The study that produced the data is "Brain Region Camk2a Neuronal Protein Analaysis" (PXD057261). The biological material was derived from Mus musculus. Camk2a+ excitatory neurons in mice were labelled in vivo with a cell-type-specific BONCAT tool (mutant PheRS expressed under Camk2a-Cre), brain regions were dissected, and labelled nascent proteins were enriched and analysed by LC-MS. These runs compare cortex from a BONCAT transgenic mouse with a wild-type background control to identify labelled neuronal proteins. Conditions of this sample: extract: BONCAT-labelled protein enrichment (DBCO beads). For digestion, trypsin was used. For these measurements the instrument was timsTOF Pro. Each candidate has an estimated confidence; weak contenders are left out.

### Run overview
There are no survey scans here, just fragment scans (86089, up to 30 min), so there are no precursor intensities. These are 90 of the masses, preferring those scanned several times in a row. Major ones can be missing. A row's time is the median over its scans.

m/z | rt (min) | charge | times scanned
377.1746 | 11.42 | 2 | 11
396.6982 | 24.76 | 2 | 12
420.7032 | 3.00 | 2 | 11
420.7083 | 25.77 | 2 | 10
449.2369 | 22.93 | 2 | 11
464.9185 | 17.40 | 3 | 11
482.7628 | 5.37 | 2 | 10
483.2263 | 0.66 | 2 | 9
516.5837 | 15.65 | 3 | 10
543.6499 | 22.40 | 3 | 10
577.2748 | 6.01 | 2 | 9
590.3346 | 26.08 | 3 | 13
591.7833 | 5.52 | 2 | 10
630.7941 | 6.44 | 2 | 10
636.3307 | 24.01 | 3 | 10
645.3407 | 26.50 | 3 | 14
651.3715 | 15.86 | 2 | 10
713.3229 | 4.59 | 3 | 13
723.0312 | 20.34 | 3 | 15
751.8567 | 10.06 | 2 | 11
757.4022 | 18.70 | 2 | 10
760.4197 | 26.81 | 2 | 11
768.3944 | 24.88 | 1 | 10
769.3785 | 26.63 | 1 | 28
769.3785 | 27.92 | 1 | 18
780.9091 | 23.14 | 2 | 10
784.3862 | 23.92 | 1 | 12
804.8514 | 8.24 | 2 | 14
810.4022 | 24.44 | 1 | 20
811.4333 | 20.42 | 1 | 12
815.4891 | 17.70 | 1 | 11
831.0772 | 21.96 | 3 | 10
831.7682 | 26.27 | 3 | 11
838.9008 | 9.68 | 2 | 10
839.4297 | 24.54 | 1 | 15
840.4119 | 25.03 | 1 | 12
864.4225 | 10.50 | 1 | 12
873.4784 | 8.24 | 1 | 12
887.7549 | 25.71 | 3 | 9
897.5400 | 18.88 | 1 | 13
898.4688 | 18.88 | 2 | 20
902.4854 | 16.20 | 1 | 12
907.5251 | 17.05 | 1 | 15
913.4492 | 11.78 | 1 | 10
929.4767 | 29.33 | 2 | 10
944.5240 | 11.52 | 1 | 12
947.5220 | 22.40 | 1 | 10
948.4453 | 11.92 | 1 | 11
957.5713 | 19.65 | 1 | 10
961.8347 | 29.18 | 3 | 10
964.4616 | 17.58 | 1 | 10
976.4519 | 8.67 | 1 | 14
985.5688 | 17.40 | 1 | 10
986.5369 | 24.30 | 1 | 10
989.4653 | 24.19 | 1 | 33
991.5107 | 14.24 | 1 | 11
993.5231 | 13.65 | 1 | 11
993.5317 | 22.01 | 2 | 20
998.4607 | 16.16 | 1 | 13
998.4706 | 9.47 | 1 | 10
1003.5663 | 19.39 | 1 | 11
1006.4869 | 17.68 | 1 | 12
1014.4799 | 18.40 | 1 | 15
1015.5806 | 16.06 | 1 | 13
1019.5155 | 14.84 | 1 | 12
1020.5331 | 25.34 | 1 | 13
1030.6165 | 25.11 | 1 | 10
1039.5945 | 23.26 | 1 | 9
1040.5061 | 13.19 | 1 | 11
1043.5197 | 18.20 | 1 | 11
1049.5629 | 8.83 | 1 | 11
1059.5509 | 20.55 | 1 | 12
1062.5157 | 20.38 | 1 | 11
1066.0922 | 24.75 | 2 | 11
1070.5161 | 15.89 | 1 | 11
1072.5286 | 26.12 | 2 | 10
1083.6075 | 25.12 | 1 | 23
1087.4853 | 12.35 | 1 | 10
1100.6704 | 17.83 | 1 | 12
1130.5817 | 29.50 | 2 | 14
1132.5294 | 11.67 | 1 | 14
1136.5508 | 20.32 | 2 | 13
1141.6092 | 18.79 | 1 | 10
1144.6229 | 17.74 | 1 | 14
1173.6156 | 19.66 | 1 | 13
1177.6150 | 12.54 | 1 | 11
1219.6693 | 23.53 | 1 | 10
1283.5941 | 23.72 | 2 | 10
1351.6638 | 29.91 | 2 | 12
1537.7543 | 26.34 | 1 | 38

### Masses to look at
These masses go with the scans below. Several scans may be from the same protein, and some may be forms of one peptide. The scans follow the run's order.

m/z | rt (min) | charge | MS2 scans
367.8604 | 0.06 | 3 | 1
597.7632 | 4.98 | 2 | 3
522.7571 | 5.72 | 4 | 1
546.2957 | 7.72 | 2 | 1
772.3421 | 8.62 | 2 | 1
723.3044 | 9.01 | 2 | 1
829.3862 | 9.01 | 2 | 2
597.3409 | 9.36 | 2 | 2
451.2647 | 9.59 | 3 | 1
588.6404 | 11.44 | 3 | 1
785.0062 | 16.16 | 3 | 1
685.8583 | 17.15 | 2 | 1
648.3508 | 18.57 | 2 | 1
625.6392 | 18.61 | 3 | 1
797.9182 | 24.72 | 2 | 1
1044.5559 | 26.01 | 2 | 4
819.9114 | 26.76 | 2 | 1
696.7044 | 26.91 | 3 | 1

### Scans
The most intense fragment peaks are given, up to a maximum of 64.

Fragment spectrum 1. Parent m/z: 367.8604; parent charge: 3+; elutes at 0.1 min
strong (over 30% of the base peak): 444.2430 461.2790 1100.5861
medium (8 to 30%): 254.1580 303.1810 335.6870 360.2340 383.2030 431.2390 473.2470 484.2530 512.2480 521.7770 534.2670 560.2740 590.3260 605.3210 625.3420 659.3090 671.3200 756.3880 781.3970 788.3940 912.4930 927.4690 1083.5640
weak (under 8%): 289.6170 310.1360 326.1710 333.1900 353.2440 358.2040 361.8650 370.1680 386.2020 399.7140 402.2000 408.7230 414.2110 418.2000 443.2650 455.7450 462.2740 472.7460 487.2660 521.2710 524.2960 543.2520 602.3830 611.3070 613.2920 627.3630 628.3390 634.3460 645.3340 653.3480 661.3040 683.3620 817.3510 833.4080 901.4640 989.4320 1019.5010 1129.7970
Identified fragments:
360.2340 y3
461.2790 y4
590.3260 y5
254.1580 b2
383.2030 b3
512.2480 b4
443.2650 y4-18
927.4690 y8-18
484.2530 a4
Best match: RPEEETGRK
Confidence in the match: very high, 99%
Other possibilities: none close
Source protein: Serine/threonine-protein kinase MARK2 (Mark2, Q05512)

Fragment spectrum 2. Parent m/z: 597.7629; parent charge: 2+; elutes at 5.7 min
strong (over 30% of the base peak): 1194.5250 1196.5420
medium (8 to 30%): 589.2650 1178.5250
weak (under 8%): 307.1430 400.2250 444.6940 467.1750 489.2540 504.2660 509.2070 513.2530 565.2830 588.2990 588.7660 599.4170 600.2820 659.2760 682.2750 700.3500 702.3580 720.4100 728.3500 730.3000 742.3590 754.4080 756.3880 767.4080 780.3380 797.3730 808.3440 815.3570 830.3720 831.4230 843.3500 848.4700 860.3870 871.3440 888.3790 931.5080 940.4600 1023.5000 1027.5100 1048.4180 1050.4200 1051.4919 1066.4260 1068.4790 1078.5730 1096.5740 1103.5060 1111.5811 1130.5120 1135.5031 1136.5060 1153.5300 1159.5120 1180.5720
Identified fragments:
307.1430 y2
467.1750 y3
682.2750 y5
513.2530 b4
600.2820 b5
728.3500 b6
888.3790 b7
444.6940 b7^2
1048.4180 b8
871.3440 b7-17
700.3500 a6
860.3870 a7
588.7660 prec-18^2
Best match: RPVC(cam)SQC(cam)C(cam)K
Confidence in the match: high, 90%
Other possibilities: none close
Source protein: Protein spire homolog 1 (Spire1, Q52KF3)

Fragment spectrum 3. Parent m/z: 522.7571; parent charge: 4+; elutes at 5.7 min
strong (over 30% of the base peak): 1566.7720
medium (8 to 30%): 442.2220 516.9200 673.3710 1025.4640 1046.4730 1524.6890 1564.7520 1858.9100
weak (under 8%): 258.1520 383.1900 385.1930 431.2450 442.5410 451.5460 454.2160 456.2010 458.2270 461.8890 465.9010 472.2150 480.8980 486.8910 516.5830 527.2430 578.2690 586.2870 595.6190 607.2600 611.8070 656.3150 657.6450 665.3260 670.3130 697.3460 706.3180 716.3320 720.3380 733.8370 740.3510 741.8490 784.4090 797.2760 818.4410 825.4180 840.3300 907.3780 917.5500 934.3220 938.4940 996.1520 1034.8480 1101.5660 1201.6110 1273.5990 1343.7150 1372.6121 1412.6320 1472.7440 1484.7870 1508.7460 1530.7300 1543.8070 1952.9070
Identified fragments:
1101.5660 y9
1343.7150 y11
1472.7440 y12
1543.8070 y13
1858.9100 y16
611.8070 b11-18^2
Best match: TQSNNAENKRPEEETGRK
Confidence in the match: low, 60%
Other possibilities: none close
Source protein: Serine/threonine-protein kinase MARK2 (Mark2, Q05512), if the peptide is right

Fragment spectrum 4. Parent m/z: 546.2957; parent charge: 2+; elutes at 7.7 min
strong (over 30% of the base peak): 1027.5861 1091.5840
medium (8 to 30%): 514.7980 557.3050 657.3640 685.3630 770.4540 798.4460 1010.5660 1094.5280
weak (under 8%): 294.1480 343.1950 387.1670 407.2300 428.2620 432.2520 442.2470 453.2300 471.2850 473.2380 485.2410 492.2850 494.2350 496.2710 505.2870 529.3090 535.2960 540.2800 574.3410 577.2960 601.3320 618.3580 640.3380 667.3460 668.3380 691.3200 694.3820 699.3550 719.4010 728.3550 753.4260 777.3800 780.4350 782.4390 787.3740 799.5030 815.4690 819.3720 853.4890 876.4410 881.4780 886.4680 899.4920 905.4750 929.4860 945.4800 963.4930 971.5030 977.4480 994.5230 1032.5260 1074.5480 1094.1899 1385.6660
Identified fragments:
294.1480 y2
407.2300 y3
535.2960 y4
428.2620 b4
557.3050 b5
685.3630 b6
798.4460 b7
945.4800 b8
540.2800 b5-17
667.3460 b6-18
668.3380 b6-17
780.4350 b7-18
881.4780 b8-64
529.3090 a5
657.3640 a6
770.4540 a7
1091.5840 prec
Best match: RGTLEQIM(ox)K
Confidence in the match: very high, 99%
Other possibilities: none close
Source protein: Serine/threonine-protein kinase MARK2 (Mark2, Q05512) (or a close relative)

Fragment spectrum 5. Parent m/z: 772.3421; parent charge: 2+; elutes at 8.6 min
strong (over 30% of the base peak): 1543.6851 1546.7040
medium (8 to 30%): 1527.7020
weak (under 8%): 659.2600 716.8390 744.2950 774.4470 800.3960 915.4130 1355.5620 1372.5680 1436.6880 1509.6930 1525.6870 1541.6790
Identified fragments: no assignments
Best match: not identified

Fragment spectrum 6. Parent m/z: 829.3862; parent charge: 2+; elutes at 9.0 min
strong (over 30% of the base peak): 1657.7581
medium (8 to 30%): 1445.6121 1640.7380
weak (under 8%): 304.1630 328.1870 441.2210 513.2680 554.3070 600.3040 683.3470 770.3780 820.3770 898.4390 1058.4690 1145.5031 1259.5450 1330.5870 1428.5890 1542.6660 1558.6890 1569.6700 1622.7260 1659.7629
Identified fragments:
304.1630 y2
441.2210 y3
554.3070 y4
683.3470 y5
770.3780 y6
898.4390 y7
1058.4690 y8
1145.5031 y9
1259.5450 y10
1330.5870 y11
1445.6121 y12
1558.6890 y13
328.1870 b3
513.2680 b5
600.3040 b6
1428.5890 y12-17
820.3770 prec-18^2
1657.7581 prec
Best match: VLDANSC(cam)QSELHER
Confidence in the match: very high, 99%
Other possibilities: none close
Source protein: Serine/threonine-protein kinase MARK2 (Mark2, Q05512)

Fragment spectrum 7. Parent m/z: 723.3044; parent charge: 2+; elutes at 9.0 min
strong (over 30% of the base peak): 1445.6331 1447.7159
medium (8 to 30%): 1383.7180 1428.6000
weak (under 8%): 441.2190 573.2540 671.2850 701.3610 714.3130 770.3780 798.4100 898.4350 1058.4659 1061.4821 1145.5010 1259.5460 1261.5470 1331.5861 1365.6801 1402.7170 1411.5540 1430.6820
Compared with scan 6, this peptide measures about 212.16 Da lighter. Shared peaks include that scan's y3, y6, y7, y8, y9 and y10.
Identified fragments:
441.2190 y3
770.3780 y6
898.4350 y7
1058.4659 y8
1145.5010 y9
573.2540 y9^2
1259.5460 y10
Best match: DANSC(cam)QSELHER
Confidence in the match: high, 90%
Other possibilities: none close
Source protein: Serine/threonine-protein kinase MARK2 (Mark2, Q05512)

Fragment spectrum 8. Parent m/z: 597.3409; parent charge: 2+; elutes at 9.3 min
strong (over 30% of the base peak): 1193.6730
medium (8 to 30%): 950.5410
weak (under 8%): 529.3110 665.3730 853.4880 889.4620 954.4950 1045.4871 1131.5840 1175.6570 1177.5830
Identified fragments:
529.3110 y5
853.4880 y8
950.5410 y9
665.3730 b6
1193.6730 prec
Best match: SRPPLNPVSAR
Confidence in the match: high, 90%
Other possibilities: none close
Source protein: Protein spire homolog 1 (Spire1, Q52KF3)

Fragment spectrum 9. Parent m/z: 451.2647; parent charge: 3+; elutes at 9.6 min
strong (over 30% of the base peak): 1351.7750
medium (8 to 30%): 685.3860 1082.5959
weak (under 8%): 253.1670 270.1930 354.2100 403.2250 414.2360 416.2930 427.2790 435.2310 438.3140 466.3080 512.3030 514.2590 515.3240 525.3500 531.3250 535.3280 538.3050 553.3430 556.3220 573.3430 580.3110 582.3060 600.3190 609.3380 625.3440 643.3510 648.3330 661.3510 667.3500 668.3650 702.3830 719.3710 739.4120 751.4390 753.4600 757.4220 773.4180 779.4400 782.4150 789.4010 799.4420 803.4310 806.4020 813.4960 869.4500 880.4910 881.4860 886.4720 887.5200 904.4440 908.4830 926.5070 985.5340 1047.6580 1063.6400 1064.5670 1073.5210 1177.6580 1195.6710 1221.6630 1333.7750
Identified fragments:
573.3430 y4
702.3830 y5
799.4420 y6
886.4720 y7
985.5340 y8
1082.5959 y9
270.1930 b2
466.3080 b4
553.3430 b5
779.4400 b7
908.4830 b8
1177.6580 b10
427.2790 y3-17
556.3220 y4-17
782.4150 y6-17
869.4500 y7-17
435.2310 y7-17^2
1064.5670 y9-18
1221.6630 y10-17
253.1670 b2-17
535.3280 b5-18
438.3140 a4
525.3500 a5
751.4390 a7
880.4910 a8
1351.7750 prec
Best match: LRPVSPEEIRR
Confidence in the match: very high, 99%
Other possibilities: none close
Source protein: Protein spire homolog 1 (Spire1, Q52KF3)

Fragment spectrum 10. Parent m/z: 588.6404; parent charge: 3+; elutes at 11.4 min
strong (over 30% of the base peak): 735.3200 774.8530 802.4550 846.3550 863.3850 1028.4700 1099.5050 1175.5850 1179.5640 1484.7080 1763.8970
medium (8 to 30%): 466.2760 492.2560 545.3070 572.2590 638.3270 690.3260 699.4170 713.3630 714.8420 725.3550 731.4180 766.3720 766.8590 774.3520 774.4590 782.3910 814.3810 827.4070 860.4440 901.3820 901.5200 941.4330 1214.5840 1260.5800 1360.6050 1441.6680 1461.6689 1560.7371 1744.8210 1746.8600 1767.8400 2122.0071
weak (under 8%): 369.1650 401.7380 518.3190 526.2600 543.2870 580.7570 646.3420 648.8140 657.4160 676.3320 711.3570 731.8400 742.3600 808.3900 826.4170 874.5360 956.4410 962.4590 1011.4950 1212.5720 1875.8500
Identified fragments:
572.2590 y4
735.3200 y5
863.3850 y6
962.4590 y7
731.4180 b6
802.4550 b7
401.7380 b7^2
901.5200 b8
846.3550 y6-17
774.4590 a7
1763.8970 prec
Best match: FRQIVSAVQYC(cam)HQK
Confidence in the match: high, 90%
Other possibilities: none close
Source protein: Serine/threonine-protein kinase MARK2 (Mark2, Q05512) (or a close relative)

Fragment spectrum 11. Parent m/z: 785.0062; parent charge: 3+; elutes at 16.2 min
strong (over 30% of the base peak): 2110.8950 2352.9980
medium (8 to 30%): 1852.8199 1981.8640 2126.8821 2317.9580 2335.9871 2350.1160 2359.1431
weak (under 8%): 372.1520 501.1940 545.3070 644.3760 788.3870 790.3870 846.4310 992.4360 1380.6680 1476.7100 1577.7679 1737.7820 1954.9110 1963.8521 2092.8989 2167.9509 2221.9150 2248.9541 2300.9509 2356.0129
Identified fragments:
545.3070 y4
644.3760 y5
846.4310 y7
1476.7100 y12
1577.7679 y13
1737.7820 y14
1852.8199 y15
1981.8640 y16
2110.8950 y17
372.1520 b3
501.1940 b4
1963.8521 y16-18
2092.8989 y17-18
2221.9150 y18-17
2352.9980 prec
Best match: NQEEDC(cam)TPRDDFSDVEQLR
Confidence in the match: very high, 99%
Other possibilities: none close
Source protein: NEDD4 family-interacting protein 2 (Ndfip2, Q91ZP6)

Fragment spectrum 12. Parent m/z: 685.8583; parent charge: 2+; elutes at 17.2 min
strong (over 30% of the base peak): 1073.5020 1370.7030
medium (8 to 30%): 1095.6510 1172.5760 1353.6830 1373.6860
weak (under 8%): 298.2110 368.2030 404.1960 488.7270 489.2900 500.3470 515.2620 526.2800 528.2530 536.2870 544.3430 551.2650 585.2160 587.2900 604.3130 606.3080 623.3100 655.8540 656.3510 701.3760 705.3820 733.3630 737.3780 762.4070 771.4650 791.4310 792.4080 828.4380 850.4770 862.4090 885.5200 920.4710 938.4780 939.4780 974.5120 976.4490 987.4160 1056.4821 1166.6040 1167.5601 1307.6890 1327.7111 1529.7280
Identified fragments:
489.2900 y3
604.3130 y4
733.3630 y5
862.4090 y6
976.4490 y7
488.7270 y7^2
1073.5020 y8
1172.5760 y9
298.2110 b3
587.2900 y4-17
1056.4821 y8-17
528.2530 y8-18^2
1370.7030 prec
585.2160 internal PNEED
Best match: VVVPNEEDWKR
Confidence in the match: very high, 99%
Other possibilities: none close
Source protein: Heterogeneous nuclear ribonucleoprotein U-like protein 2 (Hnrnpul2, Q00PI9)

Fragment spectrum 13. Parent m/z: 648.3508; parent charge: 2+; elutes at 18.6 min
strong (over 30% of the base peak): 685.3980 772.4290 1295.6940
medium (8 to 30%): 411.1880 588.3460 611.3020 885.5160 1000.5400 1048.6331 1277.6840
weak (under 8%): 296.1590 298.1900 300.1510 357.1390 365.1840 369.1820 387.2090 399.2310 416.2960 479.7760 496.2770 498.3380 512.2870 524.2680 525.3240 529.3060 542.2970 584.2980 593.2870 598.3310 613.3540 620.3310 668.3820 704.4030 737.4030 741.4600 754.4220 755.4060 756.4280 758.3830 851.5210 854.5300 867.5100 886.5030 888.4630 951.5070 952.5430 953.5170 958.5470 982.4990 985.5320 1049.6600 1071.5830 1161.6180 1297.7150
Identified fragments:
416.2960 y3
588.3460 y5
685.3980 y6
772.4290 y7
885.5160 y8
1000.5400 y9
1071.5830 y10
296.1590 b3
411.1880 b4
524.2680 b5
611.3020 b6
668.3820 y6-17
754.4220 y7-18
755.4060 y7-17
867.5100 y8-18
593.2870 b6-18
496.2770 a5
1295.6940 prec
357.1390 internal SPGD
Best match: (pyro)-QIADLSPGDKLR
Confidence in the match: very high, 99%
Other possibilities: none close
Source protein: NCK-interacting protein with SH3 domain (Nckipsd, Q9ESJ4)

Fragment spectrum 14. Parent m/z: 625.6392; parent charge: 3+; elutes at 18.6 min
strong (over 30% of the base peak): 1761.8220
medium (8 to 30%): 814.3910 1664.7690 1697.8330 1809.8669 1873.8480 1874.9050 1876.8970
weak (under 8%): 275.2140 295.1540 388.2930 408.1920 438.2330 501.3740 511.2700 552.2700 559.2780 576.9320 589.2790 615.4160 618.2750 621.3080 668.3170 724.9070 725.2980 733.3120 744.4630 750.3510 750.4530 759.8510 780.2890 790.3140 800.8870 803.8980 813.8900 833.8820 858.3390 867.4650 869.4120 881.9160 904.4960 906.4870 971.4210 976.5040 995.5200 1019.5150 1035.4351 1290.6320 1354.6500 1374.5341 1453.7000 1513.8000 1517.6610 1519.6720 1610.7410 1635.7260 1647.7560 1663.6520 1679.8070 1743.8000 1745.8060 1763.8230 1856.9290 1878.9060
Identified fragments:
388.2930 y3
501.3740 y4
615.4160 y5
744.4630 y6
904.4960 y7
1019.5150 y8
1354.6500 y11
1664.7690 y13
1761.8220 y14
668.3170 b5
971.4210 b8
1374.5341 b11
552.2700 y9-17^2
1290.6320 y11-64
1453.7000 y12-64
750.3510 y12-18^2
1647.7560 y13-17
1697.8330 y14-64
1743.8000 y14-18
1874.9050 prec
408.1920 internal PFY
Best match: IPFYM(ox)STDC(cam)ENLLKK
Confidence in the match: very high, 99%
Other possibilities: none close
Source protein: Serine/threonine-protein kinase MARK2 (Mark2, Q05512) (or a close relative)

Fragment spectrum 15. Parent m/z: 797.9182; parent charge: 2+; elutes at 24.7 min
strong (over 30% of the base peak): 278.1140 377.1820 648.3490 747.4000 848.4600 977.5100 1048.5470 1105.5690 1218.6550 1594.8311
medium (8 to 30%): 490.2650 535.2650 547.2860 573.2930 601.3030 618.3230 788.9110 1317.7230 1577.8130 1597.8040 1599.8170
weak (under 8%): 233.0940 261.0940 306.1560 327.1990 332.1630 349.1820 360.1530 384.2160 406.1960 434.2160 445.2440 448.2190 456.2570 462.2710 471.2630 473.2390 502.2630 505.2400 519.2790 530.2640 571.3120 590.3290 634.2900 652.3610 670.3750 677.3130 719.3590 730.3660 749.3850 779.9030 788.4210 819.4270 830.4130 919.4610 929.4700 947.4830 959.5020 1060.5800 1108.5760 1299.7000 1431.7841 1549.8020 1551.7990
Identified fragments:
306.1560 y2
434.2160 y3
535.2650 y4
648.3490 y5
848.4600 y7
977.5100 y8
1048.5470 y9
1105.5690 y10
1218.6550 y11
1317.7230 y12
278.1140 b2
377.1820 b3
490.2650 b4
547.2860 b5
618.3230 b6
947.4830 b9
1060.5800 b10
959.5020 y8-18
1299.7000 y12-18
360.1530 b3-17
473.2390 b4-17
530.2640 b5-17
601.3030 b6-17
830.4130 b8-18
929.4700 b9-18
349.1820 a3
462.2710 a4
590.3290 a6
788.9110 prec-18^2
1594.8311 prec
Best match: YNVLGAETVLTQMR
Confidence in the match: very high, 99%
Other possibilities: none close
Source protein: Heterogeneous nuclear ribonucleoprotein U-like protein 2 (Hnrnpul2, Q00PI9)

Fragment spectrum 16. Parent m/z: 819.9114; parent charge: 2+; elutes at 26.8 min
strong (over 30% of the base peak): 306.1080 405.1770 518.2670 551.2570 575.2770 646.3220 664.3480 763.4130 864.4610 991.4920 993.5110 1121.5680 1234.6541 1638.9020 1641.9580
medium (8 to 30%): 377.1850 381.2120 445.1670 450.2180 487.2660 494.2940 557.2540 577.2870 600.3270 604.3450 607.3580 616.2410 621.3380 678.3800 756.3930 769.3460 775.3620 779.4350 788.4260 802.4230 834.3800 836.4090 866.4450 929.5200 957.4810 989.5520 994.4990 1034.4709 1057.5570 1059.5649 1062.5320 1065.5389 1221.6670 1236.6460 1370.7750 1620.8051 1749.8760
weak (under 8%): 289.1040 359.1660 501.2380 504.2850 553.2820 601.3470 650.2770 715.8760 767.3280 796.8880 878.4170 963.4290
Identified fragments:
450.2180 y3
551.2570 y4
664.3480 y5
763.4130 y6
864.4610 y7
993.5110 y8
1121.5680 y10
1234.6541 y11
306.1080 b2
405.1770 b3
518.2670 b4
575.2770 b5
646.3220 b6
775.3620 b7
487.2660 y4-64
715.8760 y13-17^2
501.2380 b4-17
957.4810 b9-18
377.1850 a3
Best match: (fo)-YNVLGAETVLTQM(ox)R
Confidence in the match: high, 90%
Other possibilities: none close
Source protein: Heterogeneous nuclear ribonucleoprotein U-like protein 2 (Hnrnpul2, Q00PI9)

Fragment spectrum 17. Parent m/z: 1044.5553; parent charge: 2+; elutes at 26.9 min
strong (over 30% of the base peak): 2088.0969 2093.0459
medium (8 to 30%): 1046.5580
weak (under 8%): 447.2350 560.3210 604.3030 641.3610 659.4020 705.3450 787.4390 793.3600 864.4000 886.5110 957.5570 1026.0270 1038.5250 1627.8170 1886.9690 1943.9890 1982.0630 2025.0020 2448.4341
Identified fragments:
447.2350 y3
560.3210 y4
787.4390 y7
886.5110 y8
957.5570 y9
1627.8170 y16
793.3600 b7
864.4000 b8
2088.0969 prec
Best match: VTFLC(cam)GDAGPLAVGAVIYHK
Confidence in the match: high, 90%
Other possibilities: none close
Source protein: LanC-like protein 2 (Lancl2, Q9JJK2)

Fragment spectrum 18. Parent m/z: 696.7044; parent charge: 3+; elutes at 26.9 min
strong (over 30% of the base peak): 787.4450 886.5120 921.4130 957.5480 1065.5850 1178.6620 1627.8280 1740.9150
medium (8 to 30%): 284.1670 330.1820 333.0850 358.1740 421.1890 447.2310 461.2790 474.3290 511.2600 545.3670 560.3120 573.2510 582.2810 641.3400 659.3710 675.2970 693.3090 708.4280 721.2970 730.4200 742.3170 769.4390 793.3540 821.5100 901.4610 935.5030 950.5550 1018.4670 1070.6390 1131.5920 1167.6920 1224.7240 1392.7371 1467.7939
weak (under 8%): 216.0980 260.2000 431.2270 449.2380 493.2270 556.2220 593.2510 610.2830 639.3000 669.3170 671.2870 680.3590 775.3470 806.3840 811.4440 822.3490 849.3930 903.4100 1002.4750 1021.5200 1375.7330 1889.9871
The same neutral mass as scan 17, at another charge and at about the same time. Shared peaks include scan 17's b7, y3, y4, y7, y8, y9 and y16.
Identified fragments:
284.1670 y2
447.2310 y3
560.3120 y4
730.4200 y6
787.4450 y7
886.5120 y8
957.5480 y9
1070.6390 y10
1167.6920 y11
1224.7240 y12
1467.7939 y15
1627.8280 y16
1740.9150 y17
461.2790 b4
793.3540 b7
921.4130 b9
1018.4670 b10
1392.7371 y14-18
935.5030 y18-18^2
330.1820 b3-18
775.3470 b7-18
903.4100 b9-18
333.0850 internal C(cam)GD
421.1890 internal FLC(cam)
Best match: VTFLC(cam)GDAGPLAVGAVIYHK
Confidence in the match: very high, 99%
Other possibilities: none close
Source protein: LanC-like protein 2 (Lancl2, Q9JJK2)

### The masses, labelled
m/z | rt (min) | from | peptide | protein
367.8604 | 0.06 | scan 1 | RPEEETGRK | Mark2
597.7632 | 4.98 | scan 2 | RPVC(cam)SQC(cam)C(cam)K | Spire1
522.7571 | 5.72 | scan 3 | TQSNNAENKRPEEETGRK (uncertain) | Mark2, if the peptide is right
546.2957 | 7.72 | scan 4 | RGTLEQIM(ox)K | Mark2 (or a close relative)
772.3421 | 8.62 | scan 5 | unlabelled | -
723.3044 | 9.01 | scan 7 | DANSC(cam)QSELHER | Mark2
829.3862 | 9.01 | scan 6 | VLDANSC(cam)QSELHER | Mark2
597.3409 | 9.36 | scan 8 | SRPPLNPVSAR | Spire1
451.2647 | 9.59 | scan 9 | LRPVSPEEIRR | Spire1
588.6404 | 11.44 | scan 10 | FRQIVSAVQYC(cam)HQK | Mark2 (or a close relative)
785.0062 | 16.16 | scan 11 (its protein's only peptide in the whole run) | NQEEDC(cam)TPRDDFSDVEQLR | Ndfip2 (rests on one peptide)
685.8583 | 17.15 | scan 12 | VVVPNEEDWKR | Hnrnpul2
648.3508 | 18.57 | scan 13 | (pyro)-QIADLSPGDKLR | Nckipsd
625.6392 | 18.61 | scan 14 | IPFYM(ox)STDC(cam)ENLLKK | Mark2 (or a close relative)
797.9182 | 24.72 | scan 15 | YNVLGAETVLTQMR | Hnrnpul2
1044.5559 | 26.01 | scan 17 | VTFLC(cam)GDAGPLAVGAVIYHK | Lancl2
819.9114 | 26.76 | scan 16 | (fo)-YNVLGAETVLTQM(ox)R | Hnrnpul2
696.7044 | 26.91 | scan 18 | VTFLC(cam)GDAGPLAVGAVIYHK | Lancl2

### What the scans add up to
- Scans 1, 4, 6, 7, 10 and 14: 6 peptides of Serine/threonine-protein kinase MARK2 (Mark2, Q05512). These scans cover residues 156-169, 269-283, 292-300, 435-443 and 705-718 of its 776 residues. 3 of the peptides could also come from a close relative. Scan 3 may belong here too.
- Scans 2, 8 and 9: 3 peptides of Protein spire homolog 1 (Spire1, Q52KF3). These scans cover residues 189-199, 225-235 and 458-466 of its 598 residues.
- Scans 12, 15 and 16: 2 peptides of Heterogeneous nuclear ribonucleoprotein U-like protein 2 (Hnrnpul2, Q00PI9). These scans cover residues 479-492 and 559-569 of its 745 residues.